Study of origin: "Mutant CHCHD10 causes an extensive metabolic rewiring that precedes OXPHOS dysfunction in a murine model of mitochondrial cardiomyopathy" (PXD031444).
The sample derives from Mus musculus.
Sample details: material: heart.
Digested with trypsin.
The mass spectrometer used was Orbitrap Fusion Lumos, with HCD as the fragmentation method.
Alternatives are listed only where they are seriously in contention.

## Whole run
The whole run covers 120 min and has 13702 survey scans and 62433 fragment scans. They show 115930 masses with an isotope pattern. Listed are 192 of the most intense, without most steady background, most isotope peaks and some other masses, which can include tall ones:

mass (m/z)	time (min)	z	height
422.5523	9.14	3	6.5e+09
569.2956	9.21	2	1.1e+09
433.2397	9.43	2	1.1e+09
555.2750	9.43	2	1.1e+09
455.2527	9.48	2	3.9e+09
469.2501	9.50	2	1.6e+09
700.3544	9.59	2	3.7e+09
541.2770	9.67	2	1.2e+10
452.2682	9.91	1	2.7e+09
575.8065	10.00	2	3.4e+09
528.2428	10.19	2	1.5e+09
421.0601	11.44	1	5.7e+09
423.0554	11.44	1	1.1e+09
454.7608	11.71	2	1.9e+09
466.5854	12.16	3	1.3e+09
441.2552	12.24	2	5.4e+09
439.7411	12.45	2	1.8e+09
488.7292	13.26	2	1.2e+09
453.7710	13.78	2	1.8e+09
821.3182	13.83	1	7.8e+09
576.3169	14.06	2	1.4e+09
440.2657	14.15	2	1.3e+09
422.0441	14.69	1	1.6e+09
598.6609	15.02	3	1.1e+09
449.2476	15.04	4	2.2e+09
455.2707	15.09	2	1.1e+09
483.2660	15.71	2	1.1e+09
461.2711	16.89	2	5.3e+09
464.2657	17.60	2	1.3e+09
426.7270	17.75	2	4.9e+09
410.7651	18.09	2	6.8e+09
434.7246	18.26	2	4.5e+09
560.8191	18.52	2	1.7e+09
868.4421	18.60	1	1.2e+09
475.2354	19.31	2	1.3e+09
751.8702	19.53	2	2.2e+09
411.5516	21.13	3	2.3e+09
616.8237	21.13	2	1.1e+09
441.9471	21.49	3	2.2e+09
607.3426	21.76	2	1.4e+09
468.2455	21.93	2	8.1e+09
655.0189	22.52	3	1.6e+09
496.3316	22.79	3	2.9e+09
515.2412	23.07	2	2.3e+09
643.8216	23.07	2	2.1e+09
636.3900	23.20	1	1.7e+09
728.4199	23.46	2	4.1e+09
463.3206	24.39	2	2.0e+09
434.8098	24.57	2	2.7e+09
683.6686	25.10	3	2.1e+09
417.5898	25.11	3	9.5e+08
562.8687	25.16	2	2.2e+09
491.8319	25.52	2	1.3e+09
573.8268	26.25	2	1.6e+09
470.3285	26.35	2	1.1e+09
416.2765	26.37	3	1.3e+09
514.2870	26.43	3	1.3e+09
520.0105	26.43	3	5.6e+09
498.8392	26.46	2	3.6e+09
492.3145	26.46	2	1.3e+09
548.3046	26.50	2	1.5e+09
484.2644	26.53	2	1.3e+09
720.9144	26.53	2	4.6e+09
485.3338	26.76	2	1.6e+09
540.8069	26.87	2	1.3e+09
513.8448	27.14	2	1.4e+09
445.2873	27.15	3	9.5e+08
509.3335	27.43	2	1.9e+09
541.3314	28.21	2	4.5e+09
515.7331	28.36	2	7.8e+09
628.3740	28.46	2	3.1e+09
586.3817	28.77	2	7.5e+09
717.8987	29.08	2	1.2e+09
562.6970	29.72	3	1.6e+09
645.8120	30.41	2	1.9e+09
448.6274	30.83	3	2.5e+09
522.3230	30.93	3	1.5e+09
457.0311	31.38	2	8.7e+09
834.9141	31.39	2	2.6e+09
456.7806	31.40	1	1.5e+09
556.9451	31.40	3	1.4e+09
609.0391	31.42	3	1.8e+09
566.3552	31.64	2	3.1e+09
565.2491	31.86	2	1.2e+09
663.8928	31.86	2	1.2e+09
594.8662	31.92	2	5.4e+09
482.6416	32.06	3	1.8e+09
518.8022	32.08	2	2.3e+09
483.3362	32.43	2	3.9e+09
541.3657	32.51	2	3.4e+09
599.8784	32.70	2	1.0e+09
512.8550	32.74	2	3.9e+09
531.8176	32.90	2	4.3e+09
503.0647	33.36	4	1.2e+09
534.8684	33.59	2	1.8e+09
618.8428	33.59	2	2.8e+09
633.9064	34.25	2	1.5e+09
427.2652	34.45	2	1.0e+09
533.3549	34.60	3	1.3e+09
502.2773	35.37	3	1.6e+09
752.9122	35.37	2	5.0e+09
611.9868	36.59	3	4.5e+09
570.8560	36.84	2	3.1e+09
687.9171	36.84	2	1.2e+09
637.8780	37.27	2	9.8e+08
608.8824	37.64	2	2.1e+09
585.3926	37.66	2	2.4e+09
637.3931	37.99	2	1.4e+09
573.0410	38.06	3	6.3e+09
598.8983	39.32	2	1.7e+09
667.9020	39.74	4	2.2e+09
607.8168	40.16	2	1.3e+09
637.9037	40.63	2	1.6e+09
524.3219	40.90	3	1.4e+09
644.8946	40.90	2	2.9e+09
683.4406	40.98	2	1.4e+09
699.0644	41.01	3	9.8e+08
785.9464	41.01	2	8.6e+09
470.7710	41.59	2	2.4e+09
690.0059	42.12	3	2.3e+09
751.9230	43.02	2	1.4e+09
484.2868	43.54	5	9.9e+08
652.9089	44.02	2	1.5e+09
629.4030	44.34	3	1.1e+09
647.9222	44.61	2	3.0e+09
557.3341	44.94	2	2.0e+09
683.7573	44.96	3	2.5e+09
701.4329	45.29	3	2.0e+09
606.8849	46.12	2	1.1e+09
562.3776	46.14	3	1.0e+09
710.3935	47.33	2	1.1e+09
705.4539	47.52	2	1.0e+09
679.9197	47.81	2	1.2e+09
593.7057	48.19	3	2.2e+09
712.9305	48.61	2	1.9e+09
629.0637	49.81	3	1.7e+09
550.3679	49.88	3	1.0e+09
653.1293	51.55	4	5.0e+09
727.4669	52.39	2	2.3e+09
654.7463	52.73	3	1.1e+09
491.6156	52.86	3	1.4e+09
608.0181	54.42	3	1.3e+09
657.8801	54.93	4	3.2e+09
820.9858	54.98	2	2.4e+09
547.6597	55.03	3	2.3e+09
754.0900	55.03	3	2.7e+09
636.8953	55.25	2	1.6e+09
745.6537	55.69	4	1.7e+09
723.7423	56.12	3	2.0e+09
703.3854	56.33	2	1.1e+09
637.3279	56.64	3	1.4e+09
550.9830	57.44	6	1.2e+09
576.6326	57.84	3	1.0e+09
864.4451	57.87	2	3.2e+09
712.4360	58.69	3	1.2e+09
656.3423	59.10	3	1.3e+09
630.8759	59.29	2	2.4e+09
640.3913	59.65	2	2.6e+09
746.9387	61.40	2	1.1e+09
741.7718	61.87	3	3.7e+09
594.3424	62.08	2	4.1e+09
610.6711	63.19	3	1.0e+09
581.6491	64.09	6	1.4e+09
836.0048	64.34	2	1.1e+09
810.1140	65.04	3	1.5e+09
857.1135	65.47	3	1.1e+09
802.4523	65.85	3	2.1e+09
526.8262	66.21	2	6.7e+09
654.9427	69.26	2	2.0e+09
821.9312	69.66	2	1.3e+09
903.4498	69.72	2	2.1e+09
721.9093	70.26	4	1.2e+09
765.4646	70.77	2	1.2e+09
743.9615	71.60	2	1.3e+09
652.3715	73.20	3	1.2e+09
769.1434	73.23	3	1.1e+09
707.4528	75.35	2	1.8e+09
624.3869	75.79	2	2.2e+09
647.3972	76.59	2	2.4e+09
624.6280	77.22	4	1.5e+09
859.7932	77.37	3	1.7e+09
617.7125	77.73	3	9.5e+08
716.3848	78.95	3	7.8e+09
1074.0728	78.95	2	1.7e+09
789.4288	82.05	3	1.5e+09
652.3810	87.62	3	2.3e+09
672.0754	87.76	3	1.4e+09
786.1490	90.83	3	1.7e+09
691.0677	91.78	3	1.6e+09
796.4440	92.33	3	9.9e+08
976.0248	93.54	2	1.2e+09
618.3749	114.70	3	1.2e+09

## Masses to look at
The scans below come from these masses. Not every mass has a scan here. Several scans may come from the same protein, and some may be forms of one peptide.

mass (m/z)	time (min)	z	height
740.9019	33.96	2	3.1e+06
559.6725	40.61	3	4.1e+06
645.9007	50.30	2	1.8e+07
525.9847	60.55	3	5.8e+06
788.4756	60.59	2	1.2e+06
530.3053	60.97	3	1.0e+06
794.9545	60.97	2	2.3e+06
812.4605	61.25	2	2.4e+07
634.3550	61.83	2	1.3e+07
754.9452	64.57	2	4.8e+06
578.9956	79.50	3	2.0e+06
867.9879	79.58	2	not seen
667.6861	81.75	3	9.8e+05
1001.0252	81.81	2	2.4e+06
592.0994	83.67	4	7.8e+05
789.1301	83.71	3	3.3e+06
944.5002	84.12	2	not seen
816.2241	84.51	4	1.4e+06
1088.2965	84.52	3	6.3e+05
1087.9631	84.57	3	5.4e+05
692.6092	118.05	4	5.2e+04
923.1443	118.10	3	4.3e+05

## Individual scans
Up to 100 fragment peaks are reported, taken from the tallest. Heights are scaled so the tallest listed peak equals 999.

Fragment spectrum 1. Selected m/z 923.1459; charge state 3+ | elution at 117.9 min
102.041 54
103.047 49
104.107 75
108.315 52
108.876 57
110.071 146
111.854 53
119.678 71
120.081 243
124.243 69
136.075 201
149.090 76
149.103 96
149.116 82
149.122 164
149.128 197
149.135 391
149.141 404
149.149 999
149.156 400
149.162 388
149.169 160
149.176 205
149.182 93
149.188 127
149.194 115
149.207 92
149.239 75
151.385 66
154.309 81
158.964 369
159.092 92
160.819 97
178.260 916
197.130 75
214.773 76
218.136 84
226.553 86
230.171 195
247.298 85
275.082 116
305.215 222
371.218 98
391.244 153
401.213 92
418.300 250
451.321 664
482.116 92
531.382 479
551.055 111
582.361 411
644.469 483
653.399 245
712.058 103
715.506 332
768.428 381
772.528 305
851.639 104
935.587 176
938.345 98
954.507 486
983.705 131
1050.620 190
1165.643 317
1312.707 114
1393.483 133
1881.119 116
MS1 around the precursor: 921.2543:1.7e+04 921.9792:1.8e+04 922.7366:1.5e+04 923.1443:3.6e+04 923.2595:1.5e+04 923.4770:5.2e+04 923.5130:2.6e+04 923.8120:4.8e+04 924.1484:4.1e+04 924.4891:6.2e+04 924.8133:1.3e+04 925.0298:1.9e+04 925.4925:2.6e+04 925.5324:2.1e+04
Top hit: [TMTpro]-LLLAGYDDFNC[Carbamidomethyl]NIWDAMK[TMTpro]
Assignment confidence: secure, 99%
Ions assigned: [(120.081, "immonium F"), (136.075, "immonium Y"), (159.092, "immonium W"), (305.215, "cleaved tag"), (418.300, "b1+"), (451.321, "y1+"), (531.382, "b2+"), (582.361, "y2+"), (644.469, "b3+"), (653.399, "y3+"), (715.506, "b4+"), (768.428, "y4+"), (772.528, "b5+"), (935.587, "b6+"), (954.507, "y5+"), (1050.620, "b7+"), (1165.643, "b8+"), (1312.707, "b9+")]

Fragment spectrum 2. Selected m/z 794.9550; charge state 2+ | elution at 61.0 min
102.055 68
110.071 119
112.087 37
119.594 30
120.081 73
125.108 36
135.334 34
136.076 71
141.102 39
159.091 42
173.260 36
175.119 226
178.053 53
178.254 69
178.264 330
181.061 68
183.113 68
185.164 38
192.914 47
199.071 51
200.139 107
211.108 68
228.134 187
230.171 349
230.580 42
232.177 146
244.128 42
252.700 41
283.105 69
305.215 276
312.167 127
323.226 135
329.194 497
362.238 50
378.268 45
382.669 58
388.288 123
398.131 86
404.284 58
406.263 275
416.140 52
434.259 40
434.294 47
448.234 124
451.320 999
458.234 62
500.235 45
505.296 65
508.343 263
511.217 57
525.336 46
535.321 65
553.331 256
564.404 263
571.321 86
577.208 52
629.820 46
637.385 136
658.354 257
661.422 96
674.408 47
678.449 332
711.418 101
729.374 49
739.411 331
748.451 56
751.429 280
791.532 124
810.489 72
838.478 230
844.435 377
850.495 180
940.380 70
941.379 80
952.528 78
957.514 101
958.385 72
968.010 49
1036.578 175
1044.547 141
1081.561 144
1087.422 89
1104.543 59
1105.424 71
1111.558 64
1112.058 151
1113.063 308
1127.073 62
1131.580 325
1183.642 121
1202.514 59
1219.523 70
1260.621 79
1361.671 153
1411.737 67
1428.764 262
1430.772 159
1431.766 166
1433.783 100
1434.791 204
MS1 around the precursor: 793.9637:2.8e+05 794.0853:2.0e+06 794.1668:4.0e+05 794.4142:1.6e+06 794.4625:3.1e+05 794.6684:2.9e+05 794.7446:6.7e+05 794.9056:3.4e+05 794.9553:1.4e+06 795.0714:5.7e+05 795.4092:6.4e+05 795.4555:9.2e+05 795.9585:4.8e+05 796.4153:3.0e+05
Top hit: [TMTpro]-TFWVNEGK[TMTpro]
Assignment confidence: secure, 99%
Ions assigned: [(102.055, "immonium E"), (120.081, "immonium F"), (159.091, "immonium W"), (305.215, "cleaved tag"), (378.268, "a1+"), (406.263, "b1+"), (434.294, "y1-NH3+"), (451.320, "y1+"), (508.343, "y2+"), (525.336, "a2+"), (535.321, "b2-H2O+"), (553.331, "b2+"), (637.385, "y3+"), (711.418, "a3+"), (739.411, "b3+"), (751.429, "y4+"), (810.489, "a4+"), (838.478, "b4+"), (850.495, "y5+"), (952.528, "b5+"), (1036.578, "y6+"), (1081.561, "b6+"), (1183.642, "y7+")]

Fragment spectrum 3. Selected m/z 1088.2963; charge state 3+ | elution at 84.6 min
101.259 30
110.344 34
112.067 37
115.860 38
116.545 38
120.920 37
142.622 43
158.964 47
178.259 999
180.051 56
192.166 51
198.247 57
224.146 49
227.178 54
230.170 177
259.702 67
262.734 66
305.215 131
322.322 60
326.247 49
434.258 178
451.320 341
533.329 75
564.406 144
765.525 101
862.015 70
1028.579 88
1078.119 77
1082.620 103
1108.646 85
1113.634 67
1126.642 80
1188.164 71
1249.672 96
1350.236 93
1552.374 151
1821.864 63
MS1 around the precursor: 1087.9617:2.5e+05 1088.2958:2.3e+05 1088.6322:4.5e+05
Top hit: [TMTpro]-EVANAVVRPLGQALGTSSVAGSESLLK[TMTpro] with an M+1 precursor
Assignment confidence: uncertain, 60%
Alternatives: [TMTpro]-EVAN[Deamidated]AVVRPLGQALGTSSVAGSESLLK[TMTpro] (outside chance, 15%); [TMTpro]-EVANAVVRPLGQ[Deamidated]ALGTSSVAGSESLLK[TMTpro] (outside chance, 5%); something else (outside chance, 20%)
Ions assigned, taking the likeliest candidate: [(305.215, "cleaved tag"), (434.258, "b1+"), (451.320, "y1+"), (533.329, "b2+"), (564.406, "y2+"), (862.015, "b14++"), (1108.646, "y8+"), (1126.642, "b8-NH3+"), (1249.672, "b23++")]

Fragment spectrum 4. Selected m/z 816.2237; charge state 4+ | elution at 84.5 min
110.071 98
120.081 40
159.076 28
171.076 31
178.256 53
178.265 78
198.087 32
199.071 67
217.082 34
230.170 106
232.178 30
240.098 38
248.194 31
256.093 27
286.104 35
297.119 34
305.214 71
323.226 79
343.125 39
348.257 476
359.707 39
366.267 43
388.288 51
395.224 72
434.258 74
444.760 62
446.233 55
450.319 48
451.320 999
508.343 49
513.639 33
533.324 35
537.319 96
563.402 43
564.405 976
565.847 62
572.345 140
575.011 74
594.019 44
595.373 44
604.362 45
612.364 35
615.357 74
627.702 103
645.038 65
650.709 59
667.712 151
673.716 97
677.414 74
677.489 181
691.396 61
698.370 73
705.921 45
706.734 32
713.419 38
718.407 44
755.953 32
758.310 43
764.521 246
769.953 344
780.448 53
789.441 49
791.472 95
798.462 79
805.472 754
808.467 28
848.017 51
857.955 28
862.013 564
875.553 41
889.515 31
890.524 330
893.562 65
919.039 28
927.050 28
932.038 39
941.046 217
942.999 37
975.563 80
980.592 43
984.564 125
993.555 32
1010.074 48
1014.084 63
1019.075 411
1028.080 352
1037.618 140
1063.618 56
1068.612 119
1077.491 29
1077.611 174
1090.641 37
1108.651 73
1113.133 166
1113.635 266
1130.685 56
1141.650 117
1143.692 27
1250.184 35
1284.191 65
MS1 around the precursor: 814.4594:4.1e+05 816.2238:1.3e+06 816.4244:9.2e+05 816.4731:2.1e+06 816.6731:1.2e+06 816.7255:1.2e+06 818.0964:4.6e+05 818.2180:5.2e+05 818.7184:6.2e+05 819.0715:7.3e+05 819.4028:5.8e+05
Top hit: [TMTpro]-EVANAVVRPLGQALGTSSVAGSESLLK[TMTpro]
Assignment confidence: secure, 99%
Ions assigned: [(159.076, "GT internal"), (199.071, "SE-H2O internal"), (217.082, "SE internal"), (305.214, "cleaved tag"), (434.258, "b1+"), (451.320, "y1+"), (533.324, "b2+"), (564.405, "y2+"), (572.345, "b8++"), (604.362, "b3+"), (612.364, "b9-NH3++"), (677.414, "b10++"), (677.489, "y3+"), (691.396, "y11++"), (705.921, "b11++"), (718.407, "b4+"), (764.521, "y4+"), (769.953, "b12++"), (789.441, "b5+"), (805.472, "b13++"), (862.013, "b14++"), (875.553, "y5-H2O+"), (890.524, "b15++"), (893.562, "y5+"), (932.038, "b16-H2O++"), (941.046, "b16++"), (975.563, "b17-H2O++"), (980.592, "y6+"), (984.564, "b17++"), (1019.075, "b18-H2O++"), (1028.080, "b18++"), (1037.618, "y7+"), (1068.612, "b19-H2O++"), (1077.611, "b19++"), (1090.641, "y8-H2O+"), (1108.651, "y8+"), (1113.133, "b20++"), (1113.635, "b20++ isotope"), (1141.650, "b21++"), (1143.692, "b8+"), (1284.191, "b24-H2O++")]

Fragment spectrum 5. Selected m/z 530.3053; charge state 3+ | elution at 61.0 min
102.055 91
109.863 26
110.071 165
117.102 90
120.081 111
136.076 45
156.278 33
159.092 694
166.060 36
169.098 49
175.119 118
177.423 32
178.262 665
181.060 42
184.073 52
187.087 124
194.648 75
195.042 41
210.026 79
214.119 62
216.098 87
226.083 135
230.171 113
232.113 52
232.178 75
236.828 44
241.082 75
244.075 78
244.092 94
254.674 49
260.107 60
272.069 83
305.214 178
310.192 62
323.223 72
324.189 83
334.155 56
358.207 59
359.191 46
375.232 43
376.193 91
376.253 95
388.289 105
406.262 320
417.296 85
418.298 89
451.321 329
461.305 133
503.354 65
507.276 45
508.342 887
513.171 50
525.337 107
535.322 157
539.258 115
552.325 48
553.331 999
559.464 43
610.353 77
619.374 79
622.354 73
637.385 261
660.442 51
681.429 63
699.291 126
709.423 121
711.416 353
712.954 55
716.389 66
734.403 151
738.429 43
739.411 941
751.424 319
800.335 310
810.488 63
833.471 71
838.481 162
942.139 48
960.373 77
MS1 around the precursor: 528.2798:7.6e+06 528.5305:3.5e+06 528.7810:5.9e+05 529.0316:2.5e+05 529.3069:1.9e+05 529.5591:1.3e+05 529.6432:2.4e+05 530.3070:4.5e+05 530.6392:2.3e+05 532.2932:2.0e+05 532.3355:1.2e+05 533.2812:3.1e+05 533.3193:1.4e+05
The same neutral mass as scan 2, in a different charge state and at about the same time. Shared peaks include that scan's b1+, b2+, b3+, b4+, y1+, y2+, y3+ and y4+.
Top hit: [TMTpro]-TFWVNEGK[TMTpro]
Assignment confidence: secure, 99%
Ions assigned: [(102.055, "immonium E"), (120.081, "immonium F"), (159.092, "immonium W"), (214.119, "VN internal"), (216.098, "NE-CO internal"), (226.083, "NE-H2O internal"), (244.092, "NE internal"), (254.674, "y2++"), (305.214, "cleaved tag"), (310.192, "y3-H2O++"), (334.155, "FW internal"), (406.262, "b1+"), (451.321, "y1+"), (508.342, "y2+"), (525.337, "a2+"), (535.322, "b2-H2O+"), (553.331, "b2+"), (619.374, "y3-H2O+"), (637.385, "y3+"), (711.416, "a3+"), (734.403, "y4-NH3+"), (739.411, "b3+"), (751.424, "y4+"), (810.488, "a4+"), (833.471, "y5-NH3+"), (838.481, "b4+")]

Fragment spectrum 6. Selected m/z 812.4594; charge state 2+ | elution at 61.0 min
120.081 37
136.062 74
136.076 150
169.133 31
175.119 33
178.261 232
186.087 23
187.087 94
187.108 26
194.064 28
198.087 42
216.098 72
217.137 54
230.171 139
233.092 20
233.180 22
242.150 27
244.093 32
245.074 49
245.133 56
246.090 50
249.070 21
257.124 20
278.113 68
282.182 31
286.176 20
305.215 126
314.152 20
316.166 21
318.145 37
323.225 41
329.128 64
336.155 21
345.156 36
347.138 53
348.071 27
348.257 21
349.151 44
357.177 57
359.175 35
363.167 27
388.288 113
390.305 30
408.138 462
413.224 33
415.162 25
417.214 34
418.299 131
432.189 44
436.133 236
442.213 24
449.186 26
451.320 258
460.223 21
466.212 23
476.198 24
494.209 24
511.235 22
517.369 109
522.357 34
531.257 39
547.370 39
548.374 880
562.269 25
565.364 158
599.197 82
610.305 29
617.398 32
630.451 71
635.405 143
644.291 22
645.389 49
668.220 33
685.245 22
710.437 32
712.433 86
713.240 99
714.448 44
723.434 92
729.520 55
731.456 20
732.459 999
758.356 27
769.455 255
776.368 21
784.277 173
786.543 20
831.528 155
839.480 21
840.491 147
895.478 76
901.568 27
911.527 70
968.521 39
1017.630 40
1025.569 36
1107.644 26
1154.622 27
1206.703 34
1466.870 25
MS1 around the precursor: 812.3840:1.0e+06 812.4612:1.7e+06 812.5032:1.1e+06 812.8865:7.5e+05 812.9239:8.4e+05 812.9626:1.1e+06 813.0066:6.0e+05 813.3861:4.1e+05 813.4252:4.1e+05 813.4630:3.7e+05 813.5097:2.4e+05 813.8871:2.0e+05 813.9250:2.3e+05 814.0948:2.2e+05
Top hit: IMNTFSVVPSPK[TMTpro]
Assignment confidence: secure, 99%
Ions assigned: [(120.081, "immonium F"), (217.137, "a2+"), (245.133, "b2+"), (286.176, "SVV internal"), (305.215, "cleaved tag"), (318.145, "TFS-H2O internal"), (329.128, "MNT-H2O internal"), (336.155, "TFS internal"), (345.156, "NTF-H2O internal"), (347.138, "MNT internal"), (359.175, "b3+"), (363.167, "NTF internal"), (442.213, "b4-H2O+"), (451.320, "y1+"), (460.223, "b4+"), (494.209, "MNTF internal"), (548.374, "y2+"), (617.398, "y3-H2O+"), (635.405, "y3+"), (714.448, "y4-H2O+"), (732.459, "y4+"), (776.368, "b7-NH3+"), (831.528, "y5+"), (1017.630, "y7+")]

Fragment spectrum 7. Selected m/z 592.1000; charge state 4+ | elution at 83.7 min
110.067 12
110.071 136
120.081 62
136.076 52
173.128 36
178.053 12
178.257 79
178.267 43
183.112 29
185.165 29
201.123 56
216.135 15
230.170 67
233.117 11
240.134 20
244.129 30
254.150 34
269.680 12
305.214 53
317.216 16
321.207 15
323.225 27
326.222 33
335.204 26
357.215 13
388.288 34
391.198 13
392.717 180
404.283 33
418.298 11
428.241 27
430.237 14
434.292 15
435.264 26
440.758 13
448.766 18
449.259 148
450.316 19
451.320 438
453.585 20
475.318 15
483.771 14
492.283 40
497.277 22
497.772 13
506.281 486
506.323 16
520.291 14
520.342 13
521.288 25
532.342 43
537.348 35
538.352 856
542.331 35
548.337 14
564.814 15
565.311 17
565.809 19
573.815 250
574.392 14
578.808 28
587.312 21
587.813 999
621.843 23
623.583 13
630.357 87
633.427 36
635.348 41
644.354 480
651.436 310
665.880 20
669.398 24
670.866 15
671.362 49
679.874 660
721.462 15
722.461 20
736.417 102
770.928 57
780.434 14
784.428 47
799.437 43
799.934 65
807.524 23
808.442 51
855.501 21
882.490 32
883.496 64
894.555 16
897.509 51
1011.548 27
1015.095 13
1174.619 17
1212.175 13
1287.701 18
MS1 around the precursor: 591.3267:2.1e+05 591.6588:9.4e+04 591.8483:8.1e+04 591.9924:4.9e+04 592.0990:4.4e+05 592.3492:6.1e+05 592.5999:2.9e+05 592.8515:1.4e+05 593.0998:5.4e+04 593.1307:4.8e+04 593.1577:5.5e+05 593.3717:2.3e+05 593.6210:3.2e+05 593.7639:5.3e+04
Top hit: [TMTpro]-VAGHDINYLALSGVLSK[TMTpro]
Assignment confidence: secure, 99%
Ions assigned: [(110.071, "immonium H"), (136.076, "immonium Y"), (173.128, "LS-CO internal"), (183.112, "LS-H2O internal"), (201.123, "LS internal"), (244.129, "SGV internal"), (269.680, "y2++"), (305.214, "cleaved tag"), (317.216, "y3-H2O++"), (326.222, "y3++"), (335.204, "b4++"), (357.215, "LSGV internal"), (391.198, "INY internal"), (392.717, "b5++"), (404.283, "b1+"), (434.292, "y1-NH3+"), (449.259, "b6++"), (451.320, "y1+"), (475.318, "b2+"), (497.277, "b7-H2O++"), (497.772, "b7-NH3++"), (506.281, "b7++"), (520.342, "y2-H2O+"), (532.342, "b3+"), (538.352, "y2+"), (578.808, "b8-H2O++"), (587.813, "b8++"), (633.427, "y3-H2O+"), (635.348, "b9-H2O++"), (644.354, "b9++"), (651.436, "y3+"), (669.398, "b4+"), (670.866, "b10-H2O++"), (671.362, "b10-NH3++"), (679.874, "b10++"), (736.417, "b11++"), (770.928, "b12-H2O++"), (784.428, "b5+"), (799.437, "b13-H2O++"), (799.934, "b13-NH3++"), (807.524, "y5+"), (808.442, "b13++"), (894.555, "y6+"), (897.509, "b6+"), (1011.548, "b7+"), (1174.619, "b8+"), (1287.701, "b9+")]

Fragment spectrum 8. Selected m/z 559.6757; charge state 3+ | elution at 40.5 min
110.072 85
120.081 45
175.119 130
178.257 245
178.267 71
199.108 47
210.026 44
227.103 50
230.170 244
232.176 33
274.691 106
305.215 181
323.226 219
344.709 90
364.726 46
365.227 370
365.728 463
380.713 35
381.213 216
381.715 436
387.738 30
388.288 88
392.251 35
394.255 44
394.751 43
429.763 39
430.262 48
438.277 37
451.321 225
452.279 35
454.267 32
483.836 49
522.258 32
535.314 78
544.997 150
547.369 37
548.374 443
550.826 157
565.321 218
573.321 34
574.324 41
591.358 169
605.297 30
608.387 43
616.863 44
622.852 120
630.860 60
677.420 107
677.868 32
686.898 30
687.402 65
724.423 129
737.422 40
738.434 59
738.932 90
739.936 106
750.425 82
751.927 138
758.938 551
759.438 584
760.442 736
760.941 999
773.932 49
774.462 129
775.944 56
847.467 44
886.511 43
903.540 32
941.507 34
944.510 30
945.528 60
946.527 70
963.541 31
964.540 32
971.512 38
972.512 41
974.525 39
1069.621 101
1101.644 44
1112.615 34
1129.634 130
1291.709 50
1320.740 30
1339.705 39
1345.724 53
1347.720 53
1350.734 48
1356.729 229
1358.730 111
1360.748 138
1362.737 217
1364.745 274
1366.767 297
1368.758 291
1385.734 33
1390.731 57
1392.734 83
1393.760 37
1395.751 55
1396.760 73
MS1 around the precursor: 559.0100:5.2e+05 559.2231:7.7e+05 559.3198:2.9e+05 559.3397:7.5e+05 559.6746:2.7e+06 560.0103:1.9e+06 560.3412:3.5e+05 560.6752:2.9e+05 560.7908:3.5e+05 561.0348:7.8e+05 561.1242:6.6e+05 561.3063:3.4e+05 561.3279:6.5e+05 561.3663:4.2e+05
Top hit: [TMTpro]-FRPPTPEPK[TMTpro]
Assignment confidence: probable, 90%
Ions assigned: [(120.081, "immonium F"), (274.691, "y2++"), (305.215, "cleaved tag"), (344.709, "b3-NH3++"), (387.738, "y4++"), (451.321, "y1+"), (452.279, "b1+"), (535.314, "y7++"), (548.374, "y2+"), (565.321, "b7++"), (591.358, "b2-NH3+"), (608.387, "b2+"), (677.420, "y3+"), (774.462, "y4+"), (886.511, "b5-NH3+"), (903.540, "b5+"), (1069.621, "y7+"), (1101.644, "a7+"), (1112.615, "b7-NH3+"), (1129.634, "b7+")]

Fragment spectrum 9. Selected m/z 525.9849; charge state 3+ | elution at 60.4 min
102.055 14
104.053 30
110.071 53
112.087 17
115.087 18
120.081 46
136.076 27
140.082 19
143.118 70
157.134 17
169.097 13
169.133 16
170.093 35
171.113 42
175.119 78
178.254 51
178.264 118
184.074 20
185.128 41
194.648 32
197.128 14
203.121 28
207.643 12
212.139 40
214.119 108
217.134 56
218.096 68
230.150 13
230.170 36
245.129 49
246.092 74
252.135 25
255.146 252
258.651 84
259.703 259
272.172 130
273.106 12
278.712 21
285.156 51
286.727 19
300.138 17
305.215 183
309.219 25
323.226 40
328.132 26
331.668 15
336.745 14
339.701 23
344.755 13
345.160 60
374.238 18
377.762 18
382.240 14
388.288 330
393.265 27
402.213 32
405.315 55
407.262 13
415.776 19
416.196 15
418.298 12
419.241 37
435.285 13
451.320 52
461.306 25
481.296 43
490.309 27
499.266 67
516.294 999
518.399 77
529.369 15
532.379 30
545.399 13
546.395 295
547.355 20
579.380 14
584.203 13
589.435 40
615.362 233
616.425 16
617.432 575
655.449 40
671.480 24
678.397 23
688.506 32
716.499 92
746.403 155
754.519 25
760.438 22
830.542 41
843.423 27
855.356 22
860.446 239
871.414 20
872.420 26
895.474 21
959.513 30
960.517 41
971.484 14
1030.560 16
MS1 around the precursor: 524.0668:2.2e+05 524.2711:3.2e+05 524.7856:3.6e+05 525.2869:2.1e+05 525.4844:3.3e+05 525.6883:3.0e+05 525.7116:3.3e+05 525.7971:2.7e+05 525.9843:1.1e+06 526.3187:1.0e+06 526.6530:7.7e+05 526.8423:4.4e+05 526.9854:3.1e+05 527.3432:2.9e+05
Top hit: K[TMTpro]LAVNMVPFPR
Assignment confidence: secure, 98%
Ions assigned: [(104.053, "immonium M"), (112.087, "immonium R-NH3"), (120.081, "immonium F"), (143.118, "AV-CO internal"), (157.134, "LA-CO internal"), (169.133, "VP-CO internal"), (171.113, "AV internal"), (175.119, "y1+"), (185.128, "LA internal"), (197.128, "VP internal"), (214.119, "VN internal"), (217.134, "PF-CO internal"), (218.096, "NM-CO internal"), (245.129, "PF internal"), (246.092, "NM internal"), (255.146, "y2-NH3+"), (258.651, "y4++"), (272.172, "y2+"), (285.156, "AVN internal"), (305.215, "cleaved tag"), (309.219, "b3++"), (345.160, "VNM internal"), (402.213, "y3-NH3+"), (405.315, "a1+"), (407.262, "b5-NH3++"), (415.776, "b5++"), (416.196, "AVNM internal"), (419.241, "y3+"), (481.296, "b6++"), (499.266, "y4-NH3+"), (516.294, "y4+"), (518.399, "a2+"), (529.369, "b2-NH3+"), (546.395, "b2+"), (589.435, "a3+"), (615.362, "y5+"), (617.432, "b3+"), (688.506, "a4+"), (716.499, "b4+"), (746.403, "y6+"), (830.542, "b5+"), (843.423, "y7-NH3+"), (860.446, "y7+"), (959.513, "y8+"), (1030.560, "y9+")]

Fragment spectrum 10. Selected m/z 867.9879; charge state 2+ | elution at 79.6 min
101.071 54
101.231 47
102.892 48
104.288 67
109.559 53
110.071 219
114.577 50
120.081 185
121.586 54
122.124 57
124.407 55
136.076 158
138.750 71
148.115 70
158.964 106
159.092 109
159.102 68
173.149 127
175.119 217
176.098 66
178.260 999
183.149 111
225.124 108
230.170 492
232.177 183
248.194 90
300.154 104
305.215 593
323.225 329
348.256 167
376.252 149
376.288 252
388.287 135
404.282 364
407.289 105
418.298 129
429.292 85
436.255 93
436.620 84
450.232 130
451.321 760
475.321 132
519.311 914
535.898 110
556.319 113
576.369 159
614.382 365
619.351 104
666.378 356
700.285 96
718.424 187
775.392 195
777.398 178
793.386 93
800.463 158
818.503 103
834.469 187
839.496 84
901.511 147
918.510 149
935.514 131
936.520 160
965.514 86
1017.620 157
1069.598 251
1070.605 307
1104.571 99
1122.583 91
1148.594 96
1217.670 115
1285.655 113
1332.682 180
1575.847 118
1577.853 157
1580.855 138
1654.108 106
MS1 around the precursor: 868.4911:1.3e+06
Top hit: [TMTpro]-VDFPATWYK[TMTpro]
Assignment confidence: secure, 99%
Ions assigned: [(120.081, "immonium F"), (136.076, "immonium Y"), (159.092, "immonium W"), (305.215, "cleaved tag"), (376.288, "a1+"), (404.282, "b1+"), (451.321, "y1+"), (519.311, "b2+"), (614.382, "y2+"), (666.378, "b3+"), (800.463, "y3+"), (834.469, "b5+"), (901.511, "y4+"), (935.514, "b6+"), (1069.598, "y6+"), (1070.605, "y6+ isotope")]

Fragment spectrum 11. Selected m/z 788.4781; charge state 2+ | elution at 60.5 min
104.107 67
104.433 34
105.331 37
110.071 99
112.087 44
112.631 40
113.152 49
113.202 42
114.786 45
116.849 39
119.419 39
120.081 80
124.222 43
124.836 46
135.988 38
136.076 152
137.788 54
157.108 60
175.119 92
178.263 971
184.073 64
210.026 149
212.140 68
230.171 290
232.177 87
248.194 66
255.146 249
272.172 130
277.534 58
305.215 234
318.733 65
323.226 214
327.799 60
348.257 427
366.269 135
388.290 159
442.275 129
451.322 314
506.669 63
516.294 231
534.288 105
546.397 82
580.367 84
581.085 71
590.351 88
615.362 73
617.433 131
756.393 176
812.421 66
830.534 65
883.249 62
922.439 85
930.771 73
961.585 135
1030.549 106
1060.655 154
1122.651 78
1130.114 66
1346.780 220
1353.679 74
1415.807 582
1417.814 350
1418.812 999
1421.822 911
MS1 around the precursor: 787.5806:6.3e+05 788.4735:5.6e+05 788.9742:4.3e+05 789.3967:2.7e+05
The same neutral mass as scan 9, in a different charge state and at about the same time. Shared peaks include that scan's b2+, b3+, b5+, y1+, y2+, y4+, y5+ and y9+.
Top hit: K[TMTpro]LAVNMVPFPR
Assignment confidence: favoured, 70%
Alternatives: [TMTpro]-KLAVNMVPFPR (outside chance, 5%); something else (outside chance, 25%)
Same sequence; the site is what is uncertain.
Ions assigned, taking the likeliest candidate: [(112.087, "immonium R-NH3"), (120.081, "immonium F"), (157.108, "y1-H2O+"), (175.119, "y1+"), (255.146, "y2-NH3+"), (272.172, "y2+"), (305.215, "cleaved tag"), (516.294, "y4+"), (546.397, "b2+"), (615.362, "y5+"), (617.433, "b3+"), (830.534, "b5+"), (961.585, "b6+"), (1030.549, "y9+"), (1060.655, "b7+")]

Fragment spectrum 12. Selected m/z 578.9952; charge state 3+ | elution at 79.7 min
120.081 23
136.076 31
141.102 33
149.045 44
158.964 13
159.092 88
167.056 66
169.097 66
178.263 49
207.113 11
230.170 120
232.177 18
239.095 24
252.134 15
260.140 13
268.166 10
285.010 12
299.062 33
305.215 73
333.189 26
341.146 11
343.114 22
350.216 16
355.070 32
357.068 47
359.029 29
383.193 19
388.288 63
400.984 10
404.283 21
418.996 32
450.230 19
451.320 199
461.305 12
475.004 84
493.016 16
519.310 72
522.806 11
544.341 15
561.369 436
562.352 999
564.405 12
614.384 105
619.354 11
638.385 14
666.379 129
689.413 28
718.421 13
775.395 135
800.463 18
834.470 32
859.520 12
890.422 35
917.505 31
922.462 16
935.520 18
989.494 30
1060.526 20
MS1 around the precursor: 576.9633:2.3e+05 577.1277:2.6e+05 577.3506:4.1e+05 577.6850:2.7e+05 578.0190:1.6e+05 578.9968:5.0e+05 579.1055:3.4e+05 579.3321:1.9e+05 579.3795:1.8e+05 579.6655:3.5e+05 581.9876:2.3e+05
The same neutral mass as scan 10, in a different charge state and at about the same time. Shared peaks include that scan's b1+, b2+, b3+, b5+, b6+, y1+, y2+ and y3+.
Top hit: [TMTpro]-VDFPATWYK[TMTpro]
Assignment confidence: secure, 99%
Ions assigned: [(120.081, "immonium F"), (136.076, "immonium Y"), (159.092, "immonium W"), (305.215, "cleaved tag"), (404.283, "b1+"), (451.320, "y1+"), (519.310, "b2+"), (614.384, "y2+"), (638.385, "a3+"), (666.379, "b3+"), (800.463, "y3+"), (834.470, "b5+"), (917.505, "b6-H2O+"), (935.520, "b6+")]

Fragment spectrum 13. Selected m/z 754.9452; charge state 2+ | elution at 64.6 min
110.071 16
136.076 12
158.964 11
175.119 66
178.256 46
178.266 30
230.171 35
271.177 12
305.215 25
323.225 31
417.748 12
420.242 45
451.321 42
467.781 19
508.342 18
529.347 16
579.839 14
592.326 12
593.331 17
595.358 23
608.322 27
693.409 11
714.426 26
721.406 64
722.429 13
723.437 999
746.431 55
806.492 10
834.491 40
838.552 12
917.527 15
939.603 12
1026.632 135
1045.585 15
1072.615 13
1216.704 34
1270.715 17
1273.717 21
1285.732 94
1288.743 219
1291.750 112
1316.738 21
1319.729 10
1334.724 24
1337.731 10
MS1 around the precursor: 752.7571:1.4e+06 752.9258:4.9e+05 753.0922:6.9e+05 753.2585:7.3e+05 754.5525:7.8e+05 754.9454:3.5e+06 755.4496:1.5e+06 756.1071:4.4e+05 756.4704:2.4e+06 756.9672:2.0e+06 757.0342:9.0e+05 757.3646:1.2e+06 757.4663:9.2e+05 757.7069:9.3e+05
Top hit: none found

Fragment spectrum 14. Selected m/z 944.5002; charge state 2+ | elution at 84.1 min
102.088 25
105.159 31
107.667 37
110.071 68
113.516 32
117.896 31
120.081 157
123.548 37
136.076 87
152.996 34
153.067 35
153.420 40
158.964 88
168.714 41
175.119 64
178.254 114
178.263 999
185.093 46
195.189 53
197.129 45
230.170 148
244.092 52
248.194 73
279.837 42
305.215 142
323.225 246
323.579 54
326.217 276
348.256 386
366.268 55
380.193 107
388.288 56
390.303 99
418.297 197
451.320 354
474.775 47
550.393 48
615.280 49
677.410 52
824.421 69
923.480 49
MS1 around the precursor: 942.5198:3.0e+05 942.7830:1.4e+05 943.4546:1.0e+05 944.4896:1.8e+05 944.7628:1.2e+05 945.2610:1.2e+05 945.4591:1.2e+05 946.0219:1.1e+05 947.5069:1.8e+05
Top hit: no confident match

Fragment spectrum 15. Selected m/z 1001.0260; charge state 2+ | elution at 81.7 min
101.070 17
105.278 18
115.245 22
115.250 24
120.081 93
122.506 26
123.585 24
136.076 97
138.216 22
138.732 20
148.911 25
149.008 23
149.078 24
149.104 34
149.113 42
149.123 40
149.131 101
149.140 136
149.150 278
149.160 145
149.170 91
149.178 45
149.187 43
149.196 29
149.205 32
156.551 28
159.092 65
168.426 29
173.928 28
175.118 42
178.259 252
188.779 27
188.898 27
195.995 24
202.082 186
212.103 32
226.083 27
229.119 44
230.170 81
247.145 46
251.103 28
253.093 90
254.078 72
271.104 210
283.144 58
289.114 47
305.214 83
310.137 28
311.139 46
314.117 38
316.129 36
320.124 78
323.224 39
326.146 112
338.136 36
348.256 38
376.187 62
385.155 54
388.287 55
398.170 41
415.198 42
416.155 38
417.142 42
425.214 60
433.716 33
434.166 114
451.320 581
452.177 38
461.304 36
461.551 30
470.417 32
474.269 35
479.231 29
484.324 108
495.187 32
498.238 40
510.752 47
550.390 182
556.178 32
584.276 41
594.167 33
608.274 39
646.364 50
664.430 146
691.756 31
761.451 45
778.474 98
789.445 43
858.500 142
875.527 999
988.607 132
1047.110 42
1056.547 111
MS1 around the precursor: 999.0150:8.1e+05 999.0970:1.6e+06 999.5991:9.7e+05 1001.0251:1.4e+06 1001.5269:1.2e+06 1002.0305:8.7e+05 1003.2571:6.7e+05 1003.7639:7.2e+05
Top hit: NSSYFVEWIPNNVK[TMTpro]
Assignment confidence: secure, 99%
Ions assigned: [(120.081, "immonium F"), (136.076, "immonium Y"), (159.092, "immonium W"), (202.082, "b2+"), (212.103, "PN internal"), (229.119, "VE internal"), (247.145, "FV internal"), (251.103, "SY internal"), (271.104, "b3-H2O+"), (283.144, "YF-CO internal"), (289.114, "b3+"), (305.214, "cleaved tag"), (311.139, "YF internal"), (316.129, "EW internal"), (320.124, "SSY-H2O internal"), (326.146, "PNN internal"), (338.136, "SSY internal"), (376.187, "FVE internal"), (398.170, "SYF internal"), (415.198, "VEW internal"), (425.214, "PNNV internal"), (434.166, "b4-H2O+"), (451.320, "y1+"), (452.177, "b4+"), (550.390, "y2+"), (664.430, "y3+"), (761.451, "y4-NH3+"), (778.474, "y4+"), (858.500, "y5-NH3+"), (875.527, "y5+"), (988.607, "y6+")]

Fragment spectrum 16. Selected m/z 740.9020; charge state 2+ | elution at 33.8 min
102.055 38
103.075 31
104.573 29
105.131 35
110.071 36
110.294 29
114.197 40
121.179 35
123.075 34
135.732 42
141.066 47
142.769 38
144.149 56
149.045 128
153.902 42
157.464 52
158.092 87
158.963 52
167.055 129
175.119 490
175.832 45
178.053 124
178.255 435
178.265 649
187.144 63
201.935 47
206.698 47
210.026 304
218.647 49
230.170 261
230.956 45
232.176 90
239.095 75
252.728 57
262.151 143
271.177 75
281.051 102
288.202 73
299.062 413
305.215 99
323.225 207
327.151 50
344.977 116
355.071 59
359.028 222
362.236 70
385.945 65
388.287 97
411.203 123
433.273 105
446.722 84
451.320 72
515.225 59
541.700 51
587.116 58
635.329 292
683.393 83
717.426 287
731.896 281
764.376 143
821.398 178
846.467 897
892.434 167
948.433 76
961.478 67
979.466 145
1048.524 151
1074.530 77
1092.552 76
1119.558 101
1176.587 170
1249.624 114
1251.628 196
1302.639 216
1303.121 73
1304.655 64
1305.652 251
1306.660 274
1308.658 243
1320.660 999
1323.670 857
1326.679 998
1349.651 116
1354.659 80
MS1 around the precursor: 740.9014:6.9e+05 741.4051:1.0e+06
Top hit: [TMTpro]-GASDEGASLTLR
Assignment confidence: secure, 99%
Ions assigned: [(102.055, "immonium E"), (158.092, "y1-NH3+"), (175.119, "y1+"), (271.177, "y2-NH3+"), (288.202, "y2+"), (305.215, "cleaved tag"), (362.236, "b1+"), (433.273, "b2+"), (635.329, "b4+"), (717.426, "y7+"), (731.896, "precursor-H2O++"), (764.376, "b5+"), (821.398, "b6+"), (846.467, "y8+"), (892.434, "b7+"), (979.466, "b8+"), (1048.524, "y10+"), (1074.530, "b9-H2O+"), (1092.552, "b9+"), (1119.558, "y11+")]

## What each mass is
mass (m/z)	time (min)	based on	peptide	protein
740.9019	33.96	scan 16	[TMTpro]-GASDEGASLTLR	Obsl1
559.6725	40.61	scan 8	[TMTpro]-FRPPTPEPK[TMTpro]	Mrpl45
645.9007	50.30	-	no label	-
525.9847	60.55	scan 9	K[TMTpro]LAVNMVPFPR	Tubb4b (or a close relative)
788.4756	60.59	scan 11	K[TMTpro]LAVNMVPFPR (uncertain)	Tubb4b (or a close relative), if the peptide is right
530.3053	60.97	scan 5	[TMTpro]-TFWVNEGK[TMTpro]	Obsl1
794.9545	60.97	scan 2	[TMTpro]-TFWVNEGK[TMTpro]	Obsl1
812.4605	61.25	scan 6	IMNTFSVVPSPK[TMTpro]	Tubb4b (or a close relative)
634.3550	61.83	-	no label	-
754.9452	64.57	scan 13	no label	-
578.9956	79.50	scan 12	[TMTpro]-VDFPATWYK[TMTpro]	Obsl1
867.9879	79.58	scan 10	[TMTpro]-VDFPATWYK[TMTpro]	Obsl1
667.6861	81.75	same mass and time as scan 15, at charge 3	NSSYFVEWIPNNVK[TMTpro]	Tubb4b (or a close relative)
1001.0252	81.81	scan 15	NSSYFVEWIPNNVK[TMTpro]	Tubb4b (or a close relative)
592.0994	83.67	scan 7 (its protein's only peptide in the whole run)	[TMTpro]-VAGHDINYLALSGVLSK[TMTpro]	Amacr (rests on one peptide)
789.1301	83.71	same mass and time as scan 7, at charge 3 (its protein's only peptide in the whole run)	[TMTpro]-VAGHDINYLALSGVLSK[TMTpro]	Amacr (rests on one peptide)
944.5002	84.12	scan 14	no label	-
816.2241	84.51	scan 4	[TMTpro]-EVANAVVRPLGQALGTSSVAGSESLLK[TMTpro]	Ralgapb
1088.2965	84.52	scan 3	[TMTpro]-EVANAVVRPLGQALGTSSVAGSESLLK[TMTpro] with an M+1 precursor (uncertain)	Ralgapb, if the peptide is right
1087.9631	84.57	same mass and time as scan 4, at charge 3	[TMTpro]-EVANAVVRPLGQALGTSSVAGSESLLK[TMTpro]	Ralgapb
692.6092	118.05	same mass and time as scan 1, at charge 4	[TMTpro]-LLLAGYDDFNC[Carbamidomethyl]NIWDAMK[TMTpro]	Gnb2
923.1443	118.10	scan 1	[TMTpro]-LLLAGYDDFNC[Carbamidomethyl]NIWDAMK[TMTpro]	Gnb2

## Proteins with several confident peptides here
- Scans 2, 5, 10, 12 and 16: 3 peptides of Obscurin-like protein 1 (Obsl1, D3YYU8). These scans cover residues 184-195, 254-261 and 743-751 of its 1804 residues.
- Scans 6, 9 and 15: 3 peptides of Tubulin beta-4B chain (Tubb4b, P68372). These scans cover residues 163-174, 252-262 and 337-350 of its 445 residues. Each could also come from a close relative. Scan 11 may belong here too.